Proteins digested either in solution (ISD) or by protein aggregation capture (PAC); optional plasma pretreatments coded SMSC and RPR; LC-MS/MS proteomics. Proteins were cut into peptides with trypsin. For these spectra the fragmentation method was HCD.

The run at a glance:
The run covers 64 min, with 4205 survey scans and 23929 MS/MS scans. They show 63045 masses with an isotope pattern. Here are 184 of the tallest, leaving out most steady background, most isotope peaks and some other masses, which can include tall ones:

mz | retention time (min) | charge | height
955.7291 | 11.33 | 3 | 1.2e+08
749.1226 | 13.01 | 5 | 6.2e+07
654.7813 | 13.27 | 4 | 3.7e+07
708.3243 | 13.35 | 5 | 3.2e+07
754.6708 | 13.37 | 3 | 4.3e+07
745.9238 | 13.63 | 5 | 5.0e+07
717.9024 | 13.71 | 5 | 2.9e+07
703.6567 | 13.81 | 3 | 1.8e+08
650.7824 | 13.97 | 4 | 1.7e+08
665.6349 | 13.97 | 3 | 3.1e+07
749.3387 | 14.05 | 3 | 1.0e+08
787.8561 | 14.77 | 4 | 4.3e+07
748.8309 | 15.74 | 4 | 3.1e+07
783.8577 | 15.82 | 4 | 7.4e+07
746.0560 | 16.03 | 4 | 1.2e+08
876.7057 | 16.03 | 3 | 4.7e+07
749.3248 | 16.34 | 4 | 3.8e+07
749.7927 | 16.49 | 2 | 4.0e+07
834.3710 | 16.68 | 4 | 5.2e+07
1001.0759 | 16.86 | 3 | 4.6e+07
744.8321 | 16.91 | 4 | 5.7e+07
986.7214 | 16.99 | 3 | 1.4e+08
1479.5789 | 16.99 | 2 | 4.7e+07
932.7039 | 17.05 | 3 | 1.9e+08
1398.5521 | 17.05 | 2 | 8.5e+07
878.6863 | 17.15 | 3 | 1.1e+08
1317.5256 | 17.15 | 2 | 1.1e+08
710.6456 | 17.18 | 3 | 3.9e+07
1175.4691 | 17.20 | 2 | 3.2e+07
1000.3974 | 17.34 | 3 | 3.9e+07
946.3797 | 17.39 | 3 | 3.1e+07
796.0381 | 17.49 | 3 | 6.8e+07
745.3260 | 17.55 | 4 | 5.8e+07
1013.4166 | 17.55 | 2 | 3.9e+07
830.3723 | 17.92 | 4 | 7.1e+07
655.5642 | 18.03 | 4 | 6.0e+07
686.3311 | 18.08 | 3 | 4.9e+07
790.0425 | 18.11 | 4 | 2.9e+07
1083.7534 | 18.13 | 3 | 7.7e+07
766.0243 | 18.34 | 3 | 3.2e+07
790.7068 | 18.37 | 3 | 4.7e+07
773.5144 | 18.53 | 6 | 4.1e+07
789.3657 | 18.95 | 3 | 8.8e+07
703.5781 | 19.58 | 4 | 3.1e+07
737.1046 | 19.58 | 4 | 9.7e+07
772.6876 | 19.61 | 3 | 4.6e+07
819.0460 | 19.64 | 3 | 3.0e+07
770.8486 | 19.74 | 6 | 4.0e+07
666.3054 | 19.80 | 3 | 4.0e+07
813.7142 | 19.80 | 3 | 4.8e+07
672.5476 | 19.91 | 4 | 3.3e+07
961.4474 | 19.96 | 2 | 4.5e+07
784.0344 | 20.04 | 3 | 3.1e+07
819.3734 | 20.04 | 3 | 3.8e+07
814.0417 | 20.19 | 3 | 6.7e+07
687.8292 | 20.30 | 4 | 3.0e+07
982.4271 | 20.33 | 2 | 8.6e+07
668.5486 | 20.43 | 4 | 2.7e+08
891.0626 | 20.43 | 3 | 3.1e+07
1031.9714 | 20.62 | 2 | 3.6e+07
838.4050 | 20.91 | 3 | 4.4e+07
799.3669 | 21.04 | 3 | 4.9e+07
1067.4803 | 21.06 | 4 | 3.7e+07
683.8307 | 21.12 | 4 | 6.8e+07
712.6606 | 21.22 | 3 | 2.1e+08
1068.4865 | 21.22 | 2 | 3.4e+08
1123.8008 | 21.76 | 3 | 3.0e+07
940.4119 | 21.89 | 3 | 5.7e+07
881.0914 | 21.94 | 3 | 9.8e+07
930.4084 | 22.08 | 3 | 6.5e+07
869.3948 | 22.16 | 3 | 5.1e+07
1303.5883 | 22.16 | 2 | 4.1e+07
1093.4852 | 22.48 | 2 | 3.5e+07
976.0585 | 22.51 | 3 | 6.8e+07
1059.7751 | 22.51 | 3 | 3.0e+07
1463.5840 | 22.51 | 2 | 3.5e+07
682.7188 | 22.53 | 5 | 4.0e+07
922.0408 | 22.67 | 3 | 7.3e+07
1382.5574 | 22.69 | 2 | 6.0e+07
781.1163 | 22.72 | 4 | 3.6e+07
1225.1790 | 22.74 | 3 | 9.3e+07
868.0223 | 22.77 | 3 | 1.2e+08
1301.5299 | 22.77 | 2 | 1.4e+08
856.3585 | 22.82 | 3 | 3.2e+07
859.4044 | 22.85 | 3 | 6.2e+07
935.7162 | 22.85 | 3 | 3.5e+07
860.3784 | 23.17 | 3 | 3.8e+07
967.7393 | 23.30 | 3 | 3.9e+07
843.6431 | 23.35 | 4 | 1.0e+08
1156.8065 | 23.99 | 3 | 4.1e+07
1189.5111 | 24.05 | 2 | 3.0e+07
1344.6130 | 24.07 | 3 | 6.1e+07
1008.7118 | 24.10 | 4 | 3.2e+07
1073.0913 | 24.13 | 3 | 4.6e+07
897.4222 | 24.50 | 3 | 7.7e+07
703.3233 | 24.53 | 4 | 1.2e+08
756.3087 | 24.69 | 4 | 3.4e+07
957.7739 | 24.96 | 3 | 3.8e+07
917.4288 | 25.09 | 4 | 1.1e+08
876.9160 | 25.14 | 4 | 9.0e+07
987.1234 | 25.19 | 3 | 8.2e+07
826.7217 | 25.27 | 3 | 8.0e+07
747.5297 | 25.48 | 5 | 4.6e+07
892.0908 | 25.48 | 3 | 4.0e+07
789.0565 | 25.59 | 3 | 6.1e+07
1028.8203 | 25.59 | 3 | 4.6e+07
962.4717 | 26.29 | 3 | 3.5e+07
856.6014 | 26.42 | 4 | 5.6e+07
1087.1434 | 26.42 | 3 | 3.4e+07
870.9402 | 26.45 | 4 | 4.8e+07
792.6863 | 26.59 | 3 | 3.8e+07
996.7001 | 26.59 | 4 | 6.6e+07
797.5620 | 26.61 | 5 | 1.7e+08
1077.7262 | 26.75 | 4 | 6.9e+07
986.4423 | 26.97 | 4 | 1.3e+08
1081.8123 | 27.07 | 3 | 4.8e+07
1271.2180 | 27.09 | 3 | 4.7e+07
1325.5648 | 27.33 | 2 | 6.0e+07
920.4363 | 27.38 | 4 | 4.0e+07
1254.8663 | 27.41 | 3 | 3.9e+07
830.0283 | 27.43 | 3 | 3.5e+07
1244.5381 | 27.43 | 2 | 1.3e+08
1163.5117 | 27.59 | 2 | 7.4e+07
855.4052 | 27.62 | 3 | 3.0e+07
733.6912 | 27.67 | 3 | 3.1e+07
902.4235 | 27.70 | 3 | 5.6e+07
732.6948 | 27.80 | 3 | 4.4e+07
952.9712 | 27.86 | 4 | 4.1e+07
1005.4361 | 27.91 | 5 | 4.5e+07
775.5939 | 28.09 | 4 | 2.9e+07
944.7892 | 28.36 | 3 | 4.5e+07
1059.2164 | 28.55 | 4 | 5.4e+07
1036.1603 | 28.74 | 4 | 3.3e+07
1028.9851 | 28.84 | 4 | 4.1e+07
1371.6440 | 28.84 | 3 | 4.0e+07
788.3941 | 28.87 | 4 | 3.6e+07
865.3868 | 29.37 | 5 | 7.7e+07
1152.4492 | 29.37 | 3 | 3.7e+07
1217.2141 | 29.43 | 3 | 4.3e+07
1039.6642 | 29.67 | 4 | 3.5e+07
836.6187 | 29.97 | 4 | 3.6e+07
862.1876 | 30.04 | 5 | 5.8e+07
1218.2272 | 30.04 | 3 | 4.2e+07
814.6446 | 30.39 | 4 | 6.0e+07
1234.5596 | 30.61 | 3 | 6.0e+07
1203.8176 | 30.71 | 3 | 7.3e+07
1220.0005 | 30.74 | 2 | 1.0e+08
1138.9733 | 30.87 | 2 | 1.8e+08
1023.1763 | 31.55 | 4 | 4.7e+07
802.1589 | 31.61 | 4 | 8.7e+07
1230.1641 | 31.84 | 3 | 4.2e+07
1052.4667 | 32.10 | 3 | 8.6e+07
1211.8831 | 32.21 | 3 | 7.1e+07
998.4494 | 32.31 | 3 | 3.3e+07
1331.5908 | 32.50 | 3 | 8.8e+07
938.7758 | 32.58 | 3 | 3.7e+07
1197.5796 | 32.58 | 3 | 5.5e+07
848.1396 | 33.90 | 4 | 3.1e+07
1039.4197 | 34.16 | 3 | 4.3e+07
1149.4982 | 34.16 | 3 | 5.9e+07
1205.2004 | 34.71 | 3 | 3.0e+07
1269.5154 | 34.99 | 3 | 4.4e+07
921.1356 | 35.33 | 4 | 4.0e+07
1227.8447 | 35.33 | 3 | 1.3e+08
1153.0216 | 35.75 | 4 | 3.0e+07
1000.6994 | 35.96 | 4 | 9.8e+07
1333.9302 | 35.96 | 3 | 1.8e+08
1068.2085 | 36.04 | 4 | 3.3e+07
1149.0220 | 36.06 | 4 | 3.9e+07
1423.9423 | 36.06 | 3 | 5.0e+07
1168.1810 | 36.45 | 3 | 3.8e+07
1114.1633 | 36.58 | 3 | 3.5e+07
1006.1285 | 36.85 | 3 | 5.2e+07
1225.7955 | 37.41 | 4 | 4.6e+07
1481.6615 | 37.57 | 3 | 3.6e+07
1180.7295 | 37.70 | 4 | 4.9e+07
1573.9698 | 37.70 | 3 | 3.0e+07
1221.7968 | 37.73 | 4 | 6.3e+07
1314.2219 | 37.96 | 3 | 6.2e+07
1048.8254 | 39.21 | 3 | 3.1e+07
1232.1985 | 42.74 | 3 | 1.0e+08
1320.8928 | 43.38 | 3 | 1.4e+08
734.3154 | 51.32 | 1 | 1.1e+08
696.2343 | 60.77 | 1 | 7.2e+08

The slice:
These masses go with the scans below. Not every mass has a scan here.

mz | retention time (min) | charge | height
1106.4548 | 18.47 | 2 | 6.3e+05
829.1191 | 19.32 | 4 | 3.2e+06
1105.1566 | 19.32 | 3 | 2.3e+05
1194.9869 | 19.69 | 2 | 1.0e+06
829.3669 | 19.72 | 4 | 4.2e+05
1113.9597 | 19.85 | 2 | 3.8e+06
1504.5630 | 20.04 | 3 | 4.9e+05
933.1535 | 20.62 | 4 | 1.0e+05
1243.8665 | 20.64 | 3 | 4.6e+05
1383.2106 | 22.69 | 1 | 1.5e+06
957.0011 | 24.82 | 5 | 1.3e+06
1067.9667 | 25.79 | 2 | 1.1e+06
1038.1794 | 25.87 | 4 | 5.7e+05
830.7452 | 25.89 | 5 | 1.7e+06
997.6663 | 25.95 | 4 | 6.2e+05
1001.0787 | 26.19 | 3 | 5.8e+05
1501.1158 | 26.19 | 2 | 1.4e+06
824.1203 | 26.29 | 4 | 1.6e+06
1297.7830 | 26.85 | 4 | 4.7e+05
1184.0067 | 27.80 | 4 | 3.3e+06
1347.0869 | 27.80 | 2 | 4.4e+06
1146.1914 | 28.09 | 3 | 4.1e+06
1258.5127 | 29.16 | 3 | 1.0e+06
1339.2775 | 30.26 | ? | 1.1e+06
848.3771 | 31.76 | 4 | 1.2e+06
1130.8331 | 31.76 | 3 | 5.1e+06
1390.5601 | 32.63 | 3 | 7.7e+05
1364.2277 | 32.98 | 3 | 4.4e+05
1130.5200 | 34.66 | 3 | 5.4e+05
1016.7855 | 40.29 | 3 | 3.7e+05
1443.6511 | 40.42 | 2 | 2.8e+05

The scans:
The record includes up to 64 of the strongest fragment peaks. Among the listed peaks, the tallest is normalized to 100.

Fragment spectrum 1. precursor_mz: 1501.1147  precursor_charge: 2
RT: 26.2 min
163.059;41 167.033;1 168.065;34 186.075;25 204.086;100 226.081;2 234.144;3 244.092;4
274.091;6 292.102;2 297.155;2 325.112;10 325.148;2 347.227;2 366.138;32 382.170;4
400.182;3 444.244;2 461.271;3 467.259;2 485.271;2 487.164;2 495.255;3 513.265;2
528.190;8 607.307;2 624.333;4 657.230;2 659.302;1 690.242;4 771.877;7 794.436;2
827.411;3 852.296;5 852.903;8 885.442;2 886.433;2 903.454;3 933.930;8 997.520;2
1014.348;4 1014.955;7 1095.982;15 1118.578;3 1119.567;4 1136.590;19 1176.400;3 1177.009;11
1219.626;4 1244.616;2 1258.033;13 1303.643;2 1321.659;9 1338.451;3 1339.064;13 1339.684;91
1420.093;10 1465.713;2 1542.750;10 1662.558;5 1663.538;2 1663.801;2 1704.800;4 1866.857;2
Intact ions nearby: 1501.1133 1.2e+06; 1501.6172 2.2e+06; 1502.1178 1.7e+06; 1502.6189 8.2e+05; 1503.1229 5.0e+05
Sequence: ENVGIYNLSK carrying about 1865 Da of N-glycan of unsettled composition
Conf.: 90%
Alternative assignments: none close
Explained peaks: 234.144 y2 | 347.227 y3 | 461.271 y4 | 624.333 y5 | 794.436 y7 | 244.092 b2 | 400.182 b4 | 513.265 b5 | 903.454 b8 | 444.244 y4-NH3 | 607.307 y5-NH3 | 226.081 b2-H2O | 325.148 b3-H2O | 382.170 b4-H2O | 495.255 b5-H2O | 659.302 b6-NH3 | 885.442 b8-H2O | 886.433 b8-NH3 | 485.271 a5 | 168.065 HexNAc-2H2O oxonium | 186.075 HexNAc-H2O oxonium | 204.086 HexNAc oxonium | 366.138 HexHexNAc oxonium | 528.190 Hex2HexNAc oxonium | 771.877 Y2^2 | 852.903 Y3^2 | 933.930 Y4^2 | 1014.955 Y5^2 | 1136.590 Y0 | 1542.750 Y2 | 1704.800 Y3 | 1866.857 Y4

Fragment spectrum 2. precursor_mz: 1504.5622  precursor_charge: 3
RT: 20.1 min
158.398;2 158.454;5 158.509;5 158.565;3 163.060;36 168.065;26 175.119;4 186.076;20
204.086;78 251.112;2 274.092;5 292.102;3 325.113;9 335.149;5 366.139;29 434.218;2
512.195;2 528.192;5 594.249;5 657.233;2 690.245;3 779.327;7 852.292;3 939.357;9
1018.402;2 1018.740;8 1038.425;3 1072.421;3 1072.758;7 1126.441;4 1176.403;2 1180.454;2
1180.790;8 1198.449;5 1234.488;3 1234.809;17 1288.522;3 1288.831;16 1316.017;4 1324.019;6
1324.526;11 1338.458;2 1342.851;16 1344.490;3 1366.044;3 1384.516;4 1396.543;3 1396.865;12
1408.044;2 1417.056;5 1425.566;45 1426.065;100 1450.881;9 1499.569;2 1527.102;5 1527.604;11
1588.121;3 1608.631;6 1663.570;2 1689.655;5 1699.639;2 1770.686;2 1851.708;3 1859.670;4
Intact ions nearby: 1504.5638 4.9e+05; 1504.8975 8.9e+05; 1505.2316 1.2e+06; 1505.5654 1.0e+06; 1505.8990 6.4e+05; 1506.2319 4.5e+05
Sequence: KENSSEIC(+57.02)SNNGEC(+57.02)VC(+57.02)GQC(+57.02)VC(+57.02)R plus an N-glycan near 1865 Da; its composition is open
Conf.: 90%
Alternative assignments: none close
Explained peaks: 175.119 y1 | 335.149 y2 | 434.218 y3 | 594.249 y4 | 779.327 y6 | 939.357 y7 | 1038.425 y8 | 1198.449 y9 | 1384.516 y11 | 1699.639 y14 | 1859.670 y15 | 168.065 HexNAc-2H2O oxonium | 186.076 HexNAc-H2O oxonium | 204.086 HexNAc oxonium | 366.139 HexHexNAc oxonium | 528.192 Hex2HexNAc oxonium | 1072.421 Y3^3 | 1126.441 Y4^3 | 1180.454 Y5^3 | 1324.019 Y0^2 | 1425.566 Y1^2 | 1527.102 Y2^2 | 1072.758 Y3^3 iso1 | 1180.790 Y5^3 iso1 | 1324.526 Y0^2 iso1 | 1426.065 Y1^2 iso1 | 1527.604 Y2^2 iso1

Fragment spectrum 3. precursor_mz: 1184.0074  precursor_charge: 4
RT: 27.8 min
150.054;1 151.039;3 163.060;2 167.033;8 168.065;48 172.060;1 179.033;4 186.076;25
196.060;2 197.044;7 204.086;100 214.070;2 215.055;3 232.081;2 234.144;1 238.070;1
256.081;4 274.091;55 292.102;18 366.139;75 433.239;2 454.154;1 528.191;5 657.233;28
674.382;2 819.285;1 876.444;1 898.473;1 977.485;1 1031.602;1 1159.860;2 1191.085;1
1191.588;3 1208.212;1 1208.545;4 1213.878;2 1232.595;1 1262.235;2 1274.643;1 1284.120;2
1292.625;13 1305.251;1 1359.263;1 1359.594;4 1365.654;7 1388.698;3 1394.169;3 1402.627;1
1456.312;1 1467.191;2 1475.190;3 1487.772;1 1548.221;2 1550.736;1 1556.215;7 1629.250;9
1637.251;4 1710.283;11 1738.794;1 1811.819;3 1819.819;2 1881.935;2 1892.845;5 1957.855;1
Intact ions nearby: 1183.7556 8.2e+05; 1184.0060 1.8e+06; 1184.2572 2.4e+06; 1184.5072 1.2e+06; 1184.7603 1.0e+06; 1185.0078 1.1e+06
Sequence: NN(+2350.83)ATVHEQVGGPSLTSDLQAQSK selected as M+1
Conf.: 90%
Alternative assignments: none close
Explained peaks: 234.144 y2 | 433.239 y4 | 674.382 y6 | 876.444 y8 | 977.485 y9 | 1274.643 y12 | 1388.698 y14 | 1487.772 y15 | 1881.935 y18 | 168.065 HexNAc-2H2O oxonium | 186.076 HexNAc-H2O oxonium | 204.086 HexNAc oxonium | 274.091 NeuAc-H2O oxonium | 292.102 NeuAc oxonium | 366.139 HexHexNAc oxonium | 528.191 Hex2HexNAc oxonium | 657.233 HexHexNAcNeuAc oxonium | 1191.085 Y0^2 | 1292.625 Y1^2 | 1365.654 Y1+Fuc^2 | 1394.169 Y2^2 | 1467.191 Y2+Fuc^2 | 1475.190 Y3^2 | 1556.215 Y4^2 | 1637.251 Y5^2 | 1191.588 Y0^2 iso1

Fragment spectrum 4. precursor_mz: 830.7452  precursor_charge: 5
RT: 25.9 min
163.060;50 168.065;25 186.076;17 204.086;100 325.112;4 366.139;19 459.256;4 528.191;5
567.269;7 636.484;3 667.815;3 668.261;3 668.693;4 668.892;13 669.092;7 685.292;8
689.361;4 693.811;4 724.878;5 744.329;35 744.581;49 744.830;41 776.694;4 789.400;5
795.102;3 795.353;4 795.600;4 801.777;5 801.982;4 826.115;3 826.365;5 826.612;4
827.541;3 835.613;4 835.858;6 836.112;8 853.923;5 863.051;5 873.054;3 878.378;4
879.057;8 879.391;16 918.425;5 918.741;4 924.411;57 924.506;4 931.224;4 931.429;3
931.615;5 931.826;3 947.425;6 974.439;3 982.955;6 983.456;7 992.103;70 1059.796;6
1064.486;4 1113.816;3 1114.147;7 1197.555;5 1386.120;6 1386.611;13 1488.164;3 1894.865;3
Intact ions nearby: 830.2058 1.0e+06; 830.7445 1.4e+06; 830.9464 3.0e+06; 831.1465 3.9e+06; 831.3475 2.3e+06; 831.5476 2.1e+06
Sequence: N(+1378.48)ATYGHYAPGEEFHDVEDAETYKK
Conf.: 90%
Alternative assignments: none close
Explained peaks: 983.456 y8 | 1197.555 y10 | 667.815 y11^2 | 947.425 y16^2 | 982.955 y17^2 | 1064.486 y18^2 | 878.378 b8 | 974.439 y17-NH3^2 | 168.065 HexNAc-2H2O oxonium | 186.076 HexNAc-H2O oxonium | 204.086 HexNAc oxonium | 366.139 HexHexNAc oxonium | 528.191 Hex2HexNAc oxonium | 668.693 Y3^5 | 744.329 Y1^4 | 795.102 Y2^4 | 835.613 Y3^4 | 924.411 Y0^3 | 992.103 Y1^3 | 1059.796 Y2^3 | 1113.816 Y3^3 | 1386.120 Y0^2 | 668.892 Y3^5 iso1 | 669.092 Y3^5 iso2 | 744.581 Y1^4 iso1 | 744.830 Y1^4 iso2 | 795.353 Y2^4 iso1 | 795.600 Y2^4 iso2 | 835.858 Y3^4 iso1 | 836.112 Y3^4 iso2 | 1114.147 Y3^3 iso1 | 1386.611 Y0^2 iso1

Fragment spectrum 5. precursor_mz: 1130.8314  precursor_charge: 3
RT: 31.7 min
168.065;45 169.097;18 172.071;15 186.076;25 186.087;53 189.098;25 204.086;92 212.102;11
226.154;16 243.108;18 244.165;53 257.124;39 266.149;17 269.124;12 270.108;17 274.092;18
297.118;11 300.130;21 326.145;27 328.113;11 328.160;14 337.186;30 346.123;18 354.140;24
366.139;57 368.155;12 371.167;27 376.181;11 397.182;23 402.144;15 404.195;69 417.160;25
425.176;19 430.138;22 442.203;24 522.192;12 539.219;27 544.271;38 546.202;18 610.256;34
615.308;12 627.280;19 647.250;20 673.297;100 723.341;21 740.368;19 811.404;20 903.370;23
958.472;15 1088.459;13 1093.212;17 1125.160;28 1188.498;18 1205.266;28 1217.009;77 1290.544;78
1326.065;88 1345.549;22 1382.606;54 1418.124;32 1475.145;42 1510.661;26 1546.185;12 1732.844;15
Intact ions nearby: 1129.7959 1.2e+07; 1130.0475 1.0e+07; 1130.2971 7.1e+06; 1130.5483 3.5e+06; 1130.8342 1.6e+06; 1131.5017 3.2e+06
Sequence: GGGQAANALAFGNSWQEETRPGC(+57.02)GATEPGDC(+57.02)PK
Conf.: 90%
Alternative assignments: none close
Explained peaks: 244.165 y2 | 404.195 y3 | 673.297 y6 | 1345.549 y13 | 1188.498 y21^2 | 1217.009 y22^2 | 1290.544 y23^2 | 1326.065 y24^2 | 1382.606 y25^2 | 1418.124 y26^2 | 1475.145 y27^2 | 1510.661 y28^2 | 1546.185 y29^2 | 172.071 b3 | 300.130 b4 | 371.167 b5 | 442.203 b6 | 627.280 b8 | 740.368 b9 | 811.404 b10 | 958.472 b11 | 226.154 y2-H2O | 354.140 b5-NH3 | 425.176 b6-NH3 | 539.219 b7-NH3 | 610.256 b8-NH3 | 723.341 b9-NH3 | 1125.160 parent-NH3^3 | 186.087 internal GQ | 243.108 internal GGQ | 257.124 internal GQA | 270.108 internal PGD | 328.160 internal GQAA | 430.138 internal PGDC(+57.02)

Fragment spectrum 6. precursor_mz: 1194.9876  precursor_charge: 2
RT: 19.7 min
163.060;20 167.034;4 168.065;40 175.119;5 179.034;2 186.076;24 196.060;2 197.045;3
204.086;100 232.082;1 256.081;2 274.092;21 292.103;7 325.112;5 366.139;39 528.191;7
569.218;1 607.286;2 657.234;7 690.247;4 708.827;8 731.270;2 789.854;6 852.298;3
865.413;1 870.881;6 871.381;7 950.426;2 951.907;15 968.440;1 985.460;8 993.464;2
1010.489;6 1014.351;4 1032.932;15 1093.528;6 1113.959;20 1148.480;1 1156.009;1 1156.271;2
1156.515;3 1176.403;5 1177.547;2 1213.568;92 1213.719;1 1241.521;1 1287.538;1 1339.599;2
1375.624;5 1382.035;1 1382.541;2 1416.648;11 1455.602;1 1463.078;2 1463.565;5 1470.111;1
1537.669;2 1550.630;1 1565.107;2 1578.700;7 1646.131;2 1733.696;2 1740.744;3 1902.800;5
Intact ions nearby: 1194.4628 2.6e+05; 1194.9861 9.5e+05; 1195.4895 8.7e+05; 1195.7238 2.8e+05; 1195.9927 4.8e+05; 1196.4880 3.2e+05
Sequence: no confident match

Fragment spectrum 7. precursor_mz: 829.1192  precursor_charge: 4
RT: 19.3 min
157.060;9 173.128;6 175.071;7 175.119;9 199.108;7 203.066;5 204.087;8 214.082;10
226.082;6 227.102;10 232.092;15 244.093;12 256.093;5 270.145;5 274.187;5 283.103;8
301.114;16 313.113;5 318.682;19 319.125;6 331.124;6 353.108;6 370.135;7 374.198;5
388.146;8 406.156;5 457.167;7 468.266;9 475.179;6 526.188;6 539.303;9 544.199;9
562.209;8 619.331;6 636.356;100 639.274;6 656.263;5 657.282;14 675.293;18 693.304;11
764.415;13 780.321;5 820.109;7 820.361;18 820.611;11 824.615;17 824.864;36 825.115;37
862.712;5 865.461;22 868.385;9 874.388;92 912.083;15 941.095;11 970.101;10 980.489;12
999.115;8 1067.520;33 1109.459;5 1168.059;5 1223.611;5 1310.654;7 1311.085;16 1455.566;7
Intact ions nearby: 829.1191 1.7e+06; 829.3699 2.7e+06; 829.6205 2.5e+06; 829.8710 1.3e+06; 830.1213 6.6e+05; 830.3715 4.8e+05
Sequence: SGSSSSSIPESQSNHSNQSDSGVSDTQPAGHVR
Conf.: 98%
Alternative assignments: none close
Explained peaks: 175.119 y1 | 274.187 y2 | 468.266 y4 | 539.303 y5 | 636.356 y6 | 318.682 y6^2 | 764.415 y7 | 865.461 y8 | 980.489 y9 | 1067.520 y10 | 1223.611 y12 | 1310.654 y13 | 1311.085 y25^2 | 874.388 y25^3 | 912.083 y26^3 | 941.095 y27^3 | 970.101 y28^3 | 999.115 y29^3 | 232.092 b3 | 319.125 b4 | 406.156 b5 | 693.304 b8 | 619.331 y6-NH3 | 374.198 y7-NH3^2 | 214.082 b3-H2O | 301.114 b4-H2O | 388.146 b5-H2O | 475.179 b6-H2O | 562.209 b7-H2O | 675.293 b8-H2O | 824.615 parent-H2O^4 | 824.864 parent-NH3^4 | 157.060 internal SS-H2O | 175.071 internal SS | 199.108 internal PE-CO | 203.066 internal SD | 227.102 internal PE | 313.113 internal QSD-H2O | 331.124 internal QSD | 825.115 parent-NH3^4 iso1

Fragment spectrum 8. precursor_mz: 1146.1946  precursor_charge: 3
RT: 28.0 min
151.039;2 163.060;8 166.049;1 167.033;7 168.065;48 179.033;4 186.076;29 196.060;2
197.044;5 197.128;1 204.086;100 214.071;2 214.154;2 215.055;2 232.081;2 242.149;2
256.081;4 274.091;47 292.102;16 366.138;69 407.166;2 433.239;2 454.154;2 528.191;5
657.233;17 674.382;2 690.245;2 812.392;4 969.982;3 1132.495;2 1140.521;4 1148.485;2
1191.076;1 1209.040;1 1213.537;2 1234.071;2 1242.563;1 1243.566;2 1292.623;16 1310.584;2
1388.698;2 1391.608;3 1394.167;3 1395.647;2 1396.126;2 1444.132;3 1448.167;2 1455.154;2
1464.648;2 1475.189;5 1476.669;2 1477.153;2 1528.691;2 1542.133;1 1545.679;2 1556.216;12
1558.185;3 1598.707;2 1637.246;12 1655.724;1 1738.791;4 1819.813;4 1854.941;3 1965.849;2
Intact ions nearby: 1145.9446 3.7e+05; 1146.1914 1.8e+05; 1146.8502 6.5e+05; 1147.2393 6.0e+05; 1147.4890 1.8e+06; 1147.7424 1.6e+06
Sequence: no reliable match

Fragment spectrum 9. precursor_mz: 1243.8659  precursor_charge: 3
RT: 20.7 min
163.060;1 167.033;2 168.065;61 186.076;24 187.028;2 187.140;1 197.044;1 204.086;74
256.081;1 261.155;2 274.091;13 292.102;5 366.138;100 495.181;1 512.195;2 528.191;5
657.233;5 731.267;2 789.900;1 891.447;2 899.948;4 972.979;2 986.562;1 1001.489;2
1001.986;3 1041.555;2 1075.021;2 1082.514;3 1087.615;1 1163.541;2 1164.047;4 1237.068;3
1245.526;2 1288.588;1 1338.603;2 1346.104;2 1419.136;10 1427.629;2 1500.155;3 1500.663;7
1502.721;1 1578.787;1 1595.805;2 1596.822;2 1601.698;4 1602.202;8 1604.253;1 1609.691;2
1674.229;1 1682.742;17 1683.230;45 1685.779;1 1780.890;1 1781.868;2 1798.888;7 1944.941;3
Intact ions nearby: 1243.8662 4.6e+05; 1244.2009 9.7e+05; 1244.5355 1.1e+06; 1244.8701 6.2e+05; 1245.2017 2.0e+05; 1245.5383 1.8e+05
Sequence: EAGNHTSGAGLVQINK carrying about 2134 Da of N-glycan of unsettled composition
Conf.: 90%
Alternative assignments: none close
Explained peaks: 261.155 y2 | 986.562 y10 | 1087.615 y11 | 168.065 HexNAc-2H2O oxonium | 186.076 HexNAc-H2O oxonium | 204.086 HexNAc oxonium | 366.138 HexHexNAc oxonium | 512.195 HexHexNAcFuc oxonium | 528.191 Hex2HexNAc oxonium | 899.948 Y1^2 | 972.979 Y1+Fuc^2 | 1001.489 Y2^2 | 1082.514 Y3^2 | 1163.541 Y4^2 | 1595.805 Y0 | 1798.888 Y1 | 1944.941 Y1+Fuc | 1001.986 Y2^2 iso1 | 1164.047 Y4^2 iso1

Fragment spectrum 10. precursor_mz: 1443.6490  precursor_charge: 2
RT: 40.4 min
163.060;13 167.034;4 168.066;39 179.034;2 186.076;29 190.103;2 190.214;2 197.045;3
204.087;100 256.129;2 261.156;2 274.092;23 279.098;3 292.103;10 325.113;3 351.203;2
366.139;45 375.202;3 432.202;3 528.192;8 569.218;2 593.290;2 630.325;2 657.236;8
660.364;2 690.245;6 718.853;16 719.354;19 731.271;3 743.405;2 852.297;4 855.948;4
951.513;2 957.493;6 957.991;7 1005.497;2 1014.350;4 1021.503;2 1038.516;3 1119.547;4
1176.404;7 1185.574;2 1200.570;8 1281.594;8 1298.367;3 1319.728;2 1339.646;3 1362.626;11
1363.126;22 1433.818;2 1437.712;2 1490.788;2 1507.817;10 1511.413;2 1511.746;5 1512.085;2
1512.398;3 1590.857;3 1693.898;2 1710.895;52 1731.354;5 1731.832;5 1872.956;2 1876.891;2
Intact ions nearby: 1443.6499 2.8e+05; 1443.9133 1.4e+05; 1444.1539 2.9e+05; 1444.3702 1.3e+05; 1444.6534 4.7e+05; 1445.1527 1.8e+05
Sequence: YDLPASINFILNK with an N-glycan of about 1378 Da, composition not settled
Conf.: 90%
Alternative assignments: none close
Explained peaks: 261.156 y2 | 279.098 b2 | 1021.503 b9 | 168.066 HexNAc-2H2O oxonium | 186.076 HexNAc-H2O oxonium | 204.087 HexNAc oxonium | 366.139 HexHexNAc oxonium | 528.192 Hex2HexNAc oxonium | 855.948 Y1^2 | 957.493 Y2^2 | 1038.516 Y3^2 | 1119.547 Y4^2 | 1200.570 Y5^2 | 1507.817 Y0 | 1710.895 Y1 | 256.129 internal PAS | 375.202 internal INF | 630.325 internal PASINF | 957.991 Y2^2 iso1

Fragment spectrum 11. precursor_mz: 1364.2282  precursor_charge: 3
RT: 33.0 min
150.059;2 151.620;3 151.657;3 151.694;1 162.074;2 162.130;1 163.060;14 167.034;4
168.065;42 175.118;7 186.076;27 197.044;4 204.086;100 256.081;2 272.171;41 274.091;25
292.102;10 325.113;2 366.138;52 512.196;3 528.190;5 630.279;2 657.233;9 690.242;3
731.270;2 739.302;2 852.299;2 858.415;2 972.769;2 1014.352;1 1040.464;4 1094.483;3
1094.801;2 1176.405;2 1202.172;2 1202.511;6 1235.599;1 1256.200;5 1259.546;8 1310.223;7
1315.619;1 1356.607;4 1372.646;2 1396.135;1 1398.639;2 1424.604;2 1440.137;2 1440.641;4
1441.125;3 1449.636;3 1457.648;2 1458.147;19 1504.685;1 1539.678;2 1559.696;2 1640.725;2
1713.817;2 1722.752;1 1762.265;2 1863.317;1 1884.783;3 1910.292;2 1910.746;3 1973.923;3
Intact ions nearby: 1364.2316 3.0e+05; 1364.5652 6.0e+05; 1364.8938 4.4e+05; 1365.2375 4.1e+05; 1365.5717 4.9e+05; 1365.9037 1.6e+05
Sequence: NETQHEPYPLMLPGC(+57.02)SPSC(+57.02)PLER, glycosylated (about 1378 Da of glycan, composition uncertain)
Conf.: 90%
Alternative assignments: none close
Explained peaks: 175.118 y1 | 858.415 y7 | 1259.546 y11 | 630.279 y11^2 | 1372.646 y12 | 1713.817 y15 | 1973.923 y17 | 739.302 b6 | 168.065 HexNAc-2H2O oxonium | 186.076 HexNAc-H2O oxonium | 204.086 HexNAc oxonium | 366.138 HexHexNAc oxonium | 528.190 Hex2HexNAc oxonium | 1202.172 Y5^3 | 1356.607 Y0^2 | 1458.147 Y1^2 | 1559.696 Y2^2 | 1640.725 Y3^2 | 1202.511 Y5^3 iso1

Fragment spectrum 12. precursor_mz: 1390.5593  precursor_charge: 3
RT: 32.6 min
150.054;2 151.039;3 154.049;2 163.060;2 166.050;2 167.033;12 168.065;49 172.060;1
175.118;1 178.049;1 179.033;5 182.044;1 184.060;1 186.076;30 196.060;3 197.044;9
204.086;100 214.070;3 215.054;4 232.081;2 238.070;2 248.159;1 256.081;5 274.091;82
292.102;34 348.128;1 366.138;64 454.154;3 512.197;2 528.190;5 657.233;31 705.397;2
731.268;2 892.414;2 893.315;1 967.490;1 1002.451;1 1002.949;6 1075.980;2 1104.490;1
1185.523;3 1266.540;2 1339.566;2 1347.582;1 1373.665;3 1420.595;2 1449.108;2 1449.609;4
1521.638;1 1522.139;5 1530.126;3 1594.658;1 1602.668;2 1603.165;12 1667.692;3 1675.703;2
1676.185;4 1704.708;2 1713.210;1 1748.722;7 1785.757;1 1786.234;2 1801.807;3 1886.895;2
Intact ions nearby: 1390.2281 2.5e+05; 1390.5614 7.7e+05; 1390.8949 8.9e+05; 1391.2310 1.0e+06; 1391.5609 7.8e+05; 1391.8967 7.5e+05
Sequence: TAVNC(+57.02)SSDFDAC(+57.02)LITK plus an N-glycan near 2368 Da; its composition is open
Conf.: 90%
Alternative assignments: none close
Explained peaks: 248.159 y2 | 705.397 y6 | 967.490 y8 | 168.065 HexNAc-2H2O oxonium | 186.076 HexNAc-H2O oxonium | 204.086 HexNAc oxonium | 274.091 NeuAc-H2O oxonium | 292.102 NeuAc oxonium | 366.138 HexHexNAc oxonium | 512.197 HexHexNAcFuc oxonium | 528.190 Hex2HexNAc oxonium | 657.233 HexHexNAcNeuAc oxonium | 1002.949 Y1^2 | 1075.980 Y1+Fuc^2 | 1104.490 Y2^2 | 1185.523 Y3^2 | 1266.540 Y4^2 | 1347.582 Y5^2 | 1801.807 Y0

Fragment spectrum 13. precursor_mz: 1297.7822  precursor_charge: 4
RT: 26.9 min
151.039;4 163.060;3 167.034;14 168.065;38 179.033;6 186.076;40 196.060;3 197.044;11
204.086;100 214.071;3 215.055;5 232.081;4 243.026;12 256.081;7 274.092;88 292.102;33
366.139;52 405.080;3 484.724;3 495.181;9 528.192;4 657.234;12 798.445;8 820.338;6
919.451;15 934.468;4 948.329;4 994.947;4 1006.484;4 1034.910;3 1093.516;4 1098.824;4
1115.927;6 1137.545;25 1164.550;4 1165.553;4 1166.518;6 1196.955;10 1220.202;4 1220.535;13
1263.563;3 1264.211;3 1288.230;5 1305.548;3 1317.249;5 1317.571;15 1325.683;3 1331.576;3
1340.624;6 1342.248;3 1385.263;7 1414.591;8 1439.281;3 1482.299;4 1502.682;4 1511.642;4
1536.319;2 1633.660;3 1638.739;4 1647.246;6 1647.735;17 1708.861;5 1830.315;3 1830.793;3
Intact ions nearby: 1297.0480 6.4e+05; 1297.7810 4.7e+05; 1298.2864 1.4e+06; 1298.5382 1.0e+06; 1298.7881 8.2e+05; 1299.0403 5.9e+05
Sequence: unassigned

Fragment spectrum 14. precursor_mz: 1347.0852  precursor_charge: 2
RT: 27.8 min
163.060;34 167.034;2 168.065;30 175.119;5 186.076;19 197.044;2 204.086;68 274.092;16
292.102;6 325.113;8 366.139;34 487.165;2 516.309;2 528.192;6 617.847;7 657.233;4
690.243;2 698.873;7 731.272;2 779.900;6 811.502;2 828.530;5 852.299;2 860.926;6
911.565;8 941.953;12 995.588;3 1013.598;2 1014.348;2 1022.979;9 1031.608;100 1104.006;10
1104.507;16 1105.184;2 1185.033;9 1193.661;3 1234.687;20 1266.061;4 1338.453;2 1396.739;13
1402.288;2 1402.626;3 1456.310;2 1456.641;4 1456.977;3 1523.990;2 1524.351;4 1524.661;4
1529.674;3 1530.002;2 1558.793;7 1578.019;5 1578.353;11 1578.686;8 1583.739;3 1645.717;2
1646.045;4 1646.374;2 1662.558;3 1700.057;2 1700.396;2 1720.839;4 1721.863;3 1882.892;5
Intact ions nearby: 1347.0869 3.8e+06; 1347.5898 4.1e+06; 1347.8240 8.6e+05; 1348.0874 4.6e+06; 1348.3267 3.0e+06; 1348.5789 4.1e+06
Sequence: unassigned

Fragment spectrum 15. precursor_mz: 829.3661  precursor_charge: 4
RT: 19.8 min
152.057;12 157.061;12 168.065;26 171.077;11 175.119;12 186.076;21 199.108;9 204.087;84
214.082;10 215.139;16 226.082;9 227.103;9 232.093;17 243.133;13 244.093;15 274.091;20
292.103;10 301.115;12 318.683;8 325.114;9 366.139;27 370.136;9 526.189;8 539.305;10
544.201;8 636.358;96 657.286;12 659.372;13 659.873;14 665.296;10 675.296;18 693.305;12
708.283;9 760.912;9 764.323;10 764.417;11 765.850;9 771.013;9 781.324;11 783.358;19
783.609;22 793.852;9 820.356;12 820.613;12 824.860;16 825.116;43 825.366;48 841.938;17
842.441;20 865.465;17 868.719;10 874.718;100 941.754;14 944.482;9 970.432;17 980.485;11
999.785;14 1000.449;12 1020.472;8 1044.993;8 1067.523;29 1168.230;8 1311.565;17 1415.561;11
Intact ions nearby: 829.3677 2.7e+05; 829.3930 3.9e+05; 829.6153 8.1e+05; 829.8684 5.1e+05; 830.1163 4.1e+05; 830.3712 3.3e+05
Sequence: SGSSSSSIPESQSNHSN(+0.98)QSDSGVSDTQPAGHVR
Conf.: 35%
Alternative assignments: SGSSSSSIPESQSN(+0.98)HSNQSDSGVSDTQPAGHVR 35%
Explained peaks for the first candidate: 175.119 y1 | 539.305 y5 | 636.358 y6 | 318.683 y6^2 | 764.417 y7 | 865.465 y8 | 980.485 y9 | 1067.523 y10 | 1311.565 y25^2 | 874.718 y25^3 | 970.432 y28^3 | 232.093 b3 | 693.305 b8 | 214.082 b3-H2O | 301.115 b4-H2O | 675.296 b8-H2O | 824.860 parent-H2O^4 | 825.116 parent-NH3^4 | 199.108 internal PE-CO | 227.103 internal PE | 244.093 internal N(+0.98)Q | 825.366 parent-NH3^4 iso1

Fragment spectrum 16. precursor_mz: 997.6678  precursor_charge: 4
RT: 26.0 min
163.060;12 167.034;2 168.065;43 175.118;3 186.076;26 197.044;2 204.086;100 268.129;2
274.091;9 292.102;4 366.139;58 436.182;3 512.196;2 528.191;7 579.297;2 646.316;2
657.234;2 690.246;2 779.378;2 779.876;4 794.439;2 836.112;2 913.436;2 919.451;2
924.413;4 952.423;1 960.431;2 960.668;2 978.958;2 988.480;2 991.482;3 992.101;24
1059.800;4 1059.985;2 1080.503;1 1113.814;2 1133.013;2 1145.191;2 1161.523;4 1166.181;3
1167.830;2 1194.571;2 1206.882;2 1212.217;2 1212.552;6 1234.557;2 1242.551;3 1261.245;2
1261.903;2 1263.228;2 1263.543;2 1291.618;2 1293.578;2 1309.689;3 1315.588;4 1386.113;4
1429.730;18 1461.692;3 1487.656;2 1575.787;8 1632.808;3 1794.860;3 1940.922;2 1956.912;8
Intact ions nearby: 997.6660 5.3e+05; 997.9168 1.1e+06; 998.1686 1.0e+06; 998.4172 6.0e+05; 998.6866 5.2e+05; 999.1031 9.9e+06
Sequence: unassigned

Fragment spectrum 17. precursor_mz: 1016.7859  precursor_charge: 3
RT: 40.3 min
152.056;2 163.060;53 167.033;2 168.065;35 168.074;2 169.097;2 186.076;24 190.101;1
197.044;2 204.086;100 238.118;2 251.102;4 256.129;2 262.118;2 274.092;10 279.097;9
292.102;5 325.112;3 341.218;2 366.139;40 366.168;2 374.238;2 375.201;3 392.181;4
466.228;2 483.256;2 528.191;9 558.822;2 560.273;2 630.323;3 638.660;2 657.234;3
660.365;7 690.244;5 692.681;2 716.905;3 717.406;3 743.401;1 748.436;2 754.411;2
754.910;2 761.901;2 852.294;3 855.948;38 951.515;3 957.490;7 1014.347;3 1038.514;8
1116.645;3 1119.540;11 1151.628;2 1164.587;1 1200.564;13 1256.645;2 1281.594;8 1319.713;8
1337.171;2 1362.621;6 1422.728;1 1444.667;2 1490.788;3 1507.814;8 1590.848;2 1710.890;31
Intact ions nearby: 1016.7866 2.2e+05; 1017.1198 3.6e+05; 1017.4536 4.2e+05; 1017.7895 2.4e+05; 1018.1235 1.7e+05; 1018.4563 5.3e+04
Sequence: YDLPASINFILNK carrying about 1541 Da of N-glycan of unsettled composition
Conf.: 90%
Alternative assignments: none close
Explained peaks: 374.238 y3 | 748.436 y6 | 1116.645 y10 | 558.822 y10^2 | 279.097 b2 | 392.181 b3 | 560.273 b5 | 251.102 a2 | 168.065 HexNAc-2H2O oxonium | 186.076 HexNAc-H2O oxonium | 204.086 HexNAc oxonium | 366.139 HexHexNAc oxonium | 528.191 Hex2HexNAc oxonium | 638.660 Y2^3 | 692.681 Y3^3 | 754.411 Y0^2 | 855.948 Y1^2 | 957.490 Y2^2 | 1038.514 Y3^2 | 1119.540 Y4^2 | 1200.564 Y5^2 | 1507.814 Y0 | 1710.890 Y1 | 169.097 internal PA | 238.118 internal PAS-H2O | 256.129 internal PAS | 262.118 internal NF | 341.218 internal ILN | 375.201 internal INF | 483.256 internal PASIN | 630.323 internal PASINF | 754.910 Y0^2 iso1

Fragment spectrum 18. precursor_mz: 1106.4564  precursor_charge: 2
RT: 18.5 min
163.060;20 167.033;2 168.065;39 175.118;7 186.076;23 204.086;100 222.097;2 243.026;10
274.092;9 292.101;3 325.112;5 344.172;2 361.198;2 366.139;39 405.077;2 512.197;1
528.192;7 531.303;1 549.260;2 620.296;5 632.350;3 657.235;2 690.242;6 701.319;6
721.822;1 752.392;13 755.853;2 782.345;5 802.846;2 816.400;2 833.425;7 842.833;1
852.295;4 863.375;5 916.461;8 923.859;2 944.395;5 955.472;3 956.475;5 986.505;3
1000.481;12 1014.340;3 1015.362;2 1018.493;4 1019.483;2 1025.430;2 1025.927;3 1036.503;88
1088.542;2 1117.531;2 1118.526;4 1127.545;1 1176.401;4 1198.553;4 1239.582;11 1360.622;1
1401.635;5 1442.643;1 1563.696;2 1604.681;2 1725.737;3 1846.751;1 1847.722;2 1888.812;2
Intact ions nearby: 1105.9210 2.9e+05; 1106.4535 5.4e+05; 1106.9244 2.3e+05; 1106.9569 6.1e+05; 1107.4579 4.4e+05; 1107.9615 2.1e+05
Sequence: NSTAVWR carrying about 1378 Da of N-glycan of unsettled composition
Conf.: 90%
Alternative assignments: none close
Explained peaks: 175.118 y1 | 361.198 y2 | 531.303 y4 | 632.350 y5 | 344.172 y2-NH3 | 168.065 HexNAc-2H2O oxonium | 186.076 HexNAc-H2O oxonium | 204.086 HexNAc oxonium | 366.139 HexHexNAc oxonium | 528.192 Hex2HexNAc oxonium | 620.296 Y2^2 | 701.319 Y3^2 | 782.345 Y4^2 | 833.425 Y0 | 863.375 Y5^2 | 1036.503 Y1 | 1239.582 Y2 | 1401.635 Y3 | 1563.696 Y4 | 1725.737 Y5

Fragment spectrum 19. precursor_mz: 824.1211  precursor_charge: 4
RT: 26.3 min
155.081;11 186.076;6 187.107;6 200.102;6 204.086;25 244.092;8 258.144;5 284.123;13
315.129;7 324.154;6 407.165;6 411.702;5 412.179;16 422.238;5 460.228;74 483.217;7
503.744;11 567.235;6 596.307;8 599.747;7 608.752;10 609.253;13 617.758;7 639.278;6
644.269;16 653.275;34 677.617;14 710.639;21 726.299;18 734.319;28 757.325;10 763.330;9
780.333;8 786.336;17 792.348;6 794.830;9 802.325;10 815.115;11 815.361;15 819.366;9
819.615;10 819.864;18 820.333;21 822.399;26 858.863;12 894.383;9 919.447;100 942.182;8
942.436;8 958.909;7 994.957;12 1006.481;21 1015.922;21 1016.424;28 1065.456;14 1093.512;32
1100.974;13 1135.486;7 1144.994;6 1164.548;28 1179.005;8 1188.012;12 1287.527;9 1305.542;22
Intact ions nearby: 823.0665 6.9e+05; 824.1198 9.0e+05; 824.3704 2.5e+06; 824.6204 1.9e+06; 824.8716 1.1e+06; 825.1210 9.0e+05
Sequence: EFHHGPDPTDTAPGEQAQDVASSPPESSFQK
Conf.: 99%
Alternative assignments: none close
Explained peaks: 422.238 y3 | 596.307 y5 | 822.399 y7 | 411.702 y7^2 | 919.447 y8 | 460.228 y8^2 | 1006.481 y9 | 503.744 y9^2 | 1093.512 y10 | 1164.548 y11 | 994.957 y19^2 | 820.333 b7 | 567.235 b10^2 | 617.758 b11^2 | 1305.542 b12 | 653.275 b12^2 | 794.830 b15^2 | 858.863 b16^2 | 894.383 b17^2 | 639.278 b18^3 | 1015.922 b19^2 | 677.617 b19^3 | 1065.456 b20^2 | 710.639 b20^3 | 1100.974 b21^2 | 734.319 b21^3 | 763.330 b22^3 | 1188.012 b23^2 | 792.348 b23^3 | 258.144 y2-NH3 | 802.325 b7-H2O | 608.752 b11-H2O^2 | 1287.527 b12-H2O | 644.269 b12-H2O^2 | 1135.486 b22-H2O^2 | 1179.005 b23-H2O^2 | 819.615 parent-H2O^4 | 819.864 parent-NH3^4 | 155.081 internal GP | 200.102 internal QA | 244.092 internal QD | 284.123 internal PGE | 315.129 internal GEQ | 324.154 internal PPE | 407.165 internal HGPD | 412.179 internal PGEQ | 483.217 internal PGEQA | 609.253 b11-H2O^2 iso1 | 1016.424 b19^2 iso1

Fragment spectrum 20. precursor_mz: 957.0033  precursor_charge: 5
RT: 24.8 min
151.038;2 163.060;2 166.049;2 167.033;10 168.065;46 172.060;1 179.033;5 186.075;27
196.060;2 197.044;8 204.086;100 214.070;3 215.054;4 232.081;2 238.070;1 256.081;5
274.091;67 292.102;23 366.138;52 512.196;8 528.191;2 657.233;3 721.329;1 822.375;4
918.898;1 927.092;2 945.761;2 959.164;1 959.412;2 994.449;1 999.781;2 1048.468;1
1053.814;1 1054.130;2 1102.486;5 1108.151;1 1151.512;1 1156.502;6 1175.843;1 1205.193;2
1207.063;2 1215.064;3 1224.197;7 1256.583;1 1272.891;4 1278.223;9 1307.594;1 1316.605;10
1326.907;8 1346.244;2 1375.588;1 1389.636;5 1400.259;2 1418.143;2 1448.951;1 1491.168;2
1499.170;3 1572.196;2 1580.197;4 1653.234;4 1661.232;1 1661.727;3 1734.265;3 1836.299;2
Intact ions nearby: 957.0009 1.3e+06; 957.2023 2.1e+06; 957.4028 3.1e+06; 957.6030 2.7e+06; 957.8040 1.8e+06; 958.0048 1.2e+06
Sequence: unknown

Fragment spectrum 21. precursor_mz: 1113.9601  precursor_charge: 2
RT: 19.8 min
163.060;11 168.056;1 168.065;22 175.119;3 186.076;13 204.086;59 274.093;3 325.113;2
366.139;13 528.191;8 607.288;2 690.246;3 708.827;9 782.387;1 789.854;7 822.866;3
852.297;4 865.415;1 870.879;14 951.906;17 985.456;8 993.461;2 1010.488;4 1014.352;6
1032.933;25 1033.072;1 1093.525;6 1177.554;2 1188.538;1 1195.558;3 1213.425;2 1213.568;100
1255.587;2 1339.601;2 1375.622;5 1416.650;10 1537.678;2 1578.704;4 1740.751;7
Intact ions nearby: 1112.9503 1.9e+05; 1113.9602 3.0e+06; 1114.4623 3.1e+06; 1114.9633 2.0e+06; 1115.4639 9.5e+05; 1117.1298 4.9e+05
Sequence: LDGSTN(+1216.42)FTR
Conf.: 90%
Alternative assignments: none close
Explained peaks: 175.119 y1 | 782.387 y7 | 168.065 HexNAc-2H2O oxonium | 186.076 HexNAc-H2O oxonium | 204.086 HexNAc oxonium | 366.139 HexHexNAc oxonium | 528.191 Hex2HexNAc oxonium | 607.288 Y1^2 | 708.827 Y2^2 | 789.854 Y3^2 | 870.879 Y4^2 | 951.906 Y5^2 | 1010.488 Y0 | 1213.568 Y1 | 1416.650 Y2 | 1578.704 Y3 | 1740.751 Y4

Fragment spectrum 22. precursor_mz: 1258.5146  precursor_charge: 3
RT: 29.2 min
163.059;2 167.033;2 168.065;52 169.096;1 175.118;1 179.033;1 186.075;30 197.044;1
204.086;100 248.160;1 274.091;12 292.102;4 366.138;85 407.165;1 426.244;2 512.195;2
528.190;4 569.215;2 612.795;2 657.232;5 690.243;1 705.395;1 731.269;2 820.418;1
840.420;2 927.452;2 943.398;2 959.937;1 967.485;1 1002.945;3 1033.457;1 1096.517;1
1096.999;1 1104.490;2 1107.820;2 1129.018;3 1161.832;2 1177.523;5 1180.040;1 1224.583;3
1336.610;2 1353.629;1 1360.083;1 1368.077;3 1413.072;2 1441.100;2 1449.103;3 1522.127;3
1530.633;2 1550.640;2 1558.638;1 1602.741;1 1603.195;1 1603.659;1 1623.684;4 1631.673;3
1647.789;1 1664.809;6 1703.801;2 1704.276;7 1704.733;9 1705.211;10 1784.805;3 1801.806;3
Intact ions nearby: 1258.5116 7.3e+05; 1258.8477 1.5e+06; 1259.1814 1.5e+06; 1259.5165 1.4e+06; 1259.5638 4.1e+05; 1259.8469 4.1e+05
Sequence: TAVNC(+57.02)SSDFDAC(+57.02)LITK carrying about 1972 Da of N-glycan of unsettled composition
Conf.: 90%
Alternative assignments: none close
Explained peaks: 248.160 y2 | 705.395 y6 | 820.418 y7 | 967.485 y8 | 1530.633 y13 | 168.065 HexNAc-2H2O oxonium | 186.075 HexNAc-H2O oxonium | 204.086 HexNAc oxonium | 366.138 HexHexNAc oxonium | 512.195 HexHexNAcFuc oxonium | 528.190 Hex2HexNAc oxonium | 1002.945 Y1^2 | 1104.490 Y2^2 | 1177.523 Y2+Fuc^2 | 1801.806 Y0

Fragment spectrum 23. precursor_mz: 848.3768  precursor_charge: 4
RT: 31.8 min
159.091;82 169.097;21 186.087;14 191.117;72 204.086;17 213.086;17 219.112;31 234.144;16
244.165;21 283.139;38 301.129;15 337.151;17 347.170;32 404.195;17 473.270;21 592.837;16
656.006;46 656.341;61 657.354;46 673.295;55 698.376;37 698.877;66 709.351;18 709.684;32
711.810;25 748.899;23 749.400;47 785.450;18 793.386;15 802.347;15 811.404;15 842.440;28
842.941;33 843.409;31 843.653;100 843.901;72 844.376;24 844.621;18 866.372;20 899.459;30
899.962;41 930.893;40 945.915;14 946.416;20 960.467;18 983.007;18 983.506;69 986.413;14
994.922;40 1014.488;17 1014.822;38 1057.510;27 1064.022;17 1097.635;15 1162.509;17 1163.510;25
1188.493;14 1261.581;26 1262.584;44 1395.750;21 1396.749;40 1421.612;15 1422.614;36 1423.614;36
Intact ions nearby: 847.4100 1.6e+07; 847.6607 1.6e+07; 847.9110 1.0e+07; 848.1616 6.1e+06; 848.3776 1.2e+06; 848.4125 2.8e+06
The same neutral mass as scan 5, in a different charge state and at about the same time. Recurring here: scan 5's b10, y2, y3, y6 and y21^2.
Sequence: GGGQAANALAFGNSWQEETRPGC(+57.02)GATEPGDC(+57.02)PK
Conf.: 90%
Alternative assignments: none close
Explained peaks: 244.165 y2 | 404.195 y3 | 673.295 y6 | 337.151 y6^2 | 866.372 y16^2 | 930.893 y17^2 | 994.922 y18^2 | 1188.493 y21^2 | 811.404 b10 | 986.413 y18-NH3^2 | 793.386 b10-H2O | 159.091 W immonium
Probable co-eluting peptide: AFQYVETHGEVC(+57.02)PANWTPDSPTIKPSPAASK (4+, m/z 847.16): 219.112 b2 | 234.144 y2 | 347.170 b3 | 473.270 y5 | 657.354 y7 | 785.450 y8 | 1162.509 b10 | 1261.581 b11 | 1395.750 y14 | 1421.612 b12

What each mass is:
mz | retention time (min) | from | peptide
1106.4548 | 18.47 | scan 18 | NSTAVWR plus an N-glycan near 1378 Da; its composition is open
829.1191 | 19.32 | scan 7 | SGSSSSSIPESQSNHSNQSDSGVSDTQPAGHVR
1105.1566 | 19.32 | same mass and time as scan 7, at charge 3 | SGSSSSSIPESQSNHSNQSDSGVSDTQPAGHVR
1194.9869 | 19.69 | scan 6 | not assigned
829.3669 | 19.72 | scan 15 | SGSSSSSIPESQSNHSN(+0.98)QSDSGVSDTQPAGHVR (only a guess)
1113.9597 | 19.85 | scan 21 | LDGSTN(+1216.42)FTR
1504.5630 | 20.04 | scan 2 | KENSSEIC(+57.02)SNNGEC(+57.02)VC(+57.02)GQC(+57.02)VC(+57.02)R with an N-glycan of about 1865 Da, composition not settled
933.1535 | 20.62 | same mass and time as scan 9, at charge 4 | EAGNHTSGAGLVQINK with an N-glycan of about 2134 Da, composition not settled
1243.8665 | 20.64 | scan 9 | EAGNHTSGAGLVQINK plus an N-glycan near 2134 Da; its composition is open
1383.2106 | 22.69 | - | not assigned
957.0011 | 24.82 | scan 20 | not assigned
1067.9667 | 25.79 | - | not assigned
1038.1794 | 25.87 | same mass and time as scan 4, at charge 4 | N(+1378.48)ATYGHYAPGEEFHDVEDAETYKK
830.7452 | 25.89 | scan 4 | N(+1378.48)ATYGHYAPGEEFHDVEDAETYKK
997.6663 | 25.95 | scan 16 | not assigned
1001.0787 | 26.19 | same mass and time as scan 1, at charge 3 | ENVGIYNLSK plus an N-glycan near 1865 Da; its composition is open
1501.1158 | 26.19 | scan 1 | ENVGIYNLSK with an N-glycan of about 1865 Da, composition not settled
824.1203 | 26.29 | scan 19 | EFHHGPDPTDTAPGEQAQDVASSPPESSFQK
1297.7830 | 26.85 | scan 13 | not assigned
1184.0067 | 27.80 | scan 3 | NN(+2350.83)ATVHEQVGGPSLTSDLQAQSK selected as M+1
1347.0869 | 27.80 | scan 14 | not assigned
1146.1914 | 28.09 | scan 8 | not assigned
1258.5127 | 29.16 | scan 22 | TAVNC(+57.02)SSDFDAC(+57.02)LITK with an N-glycan of about 1972 Da, composition not settled
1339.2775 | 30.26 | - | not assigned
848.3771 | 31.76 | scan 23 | GGGQAANALAFGNSWQEETRPGC(+57.02)GATEPGDC(+57.02)PK
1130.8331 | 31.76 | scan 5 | GGGQAANALAFGNSWQEETRPGC(+57.02)GATEPGDC(+57.02)PK
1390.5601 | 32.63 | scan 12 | TAVNC(+57.02)SSDFDAC(+57.02)LITK carrying about 2368 Da of N-glycan of unsettled composition
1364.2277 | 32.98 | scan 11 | NETQHEPYPLMLPGC(+57.02)SPSC(+57.02)PLER with an N-glycan of about 1378 Da, composition not settled
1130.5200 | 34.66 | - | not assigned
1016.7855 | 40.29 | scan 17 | YDLPASINFILNK with an N-glycan of about 1541 Da, composition not settled
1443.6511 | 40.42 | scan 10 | YDLPASINFILNK with an N-glycan of about 1378 Da, composition not settled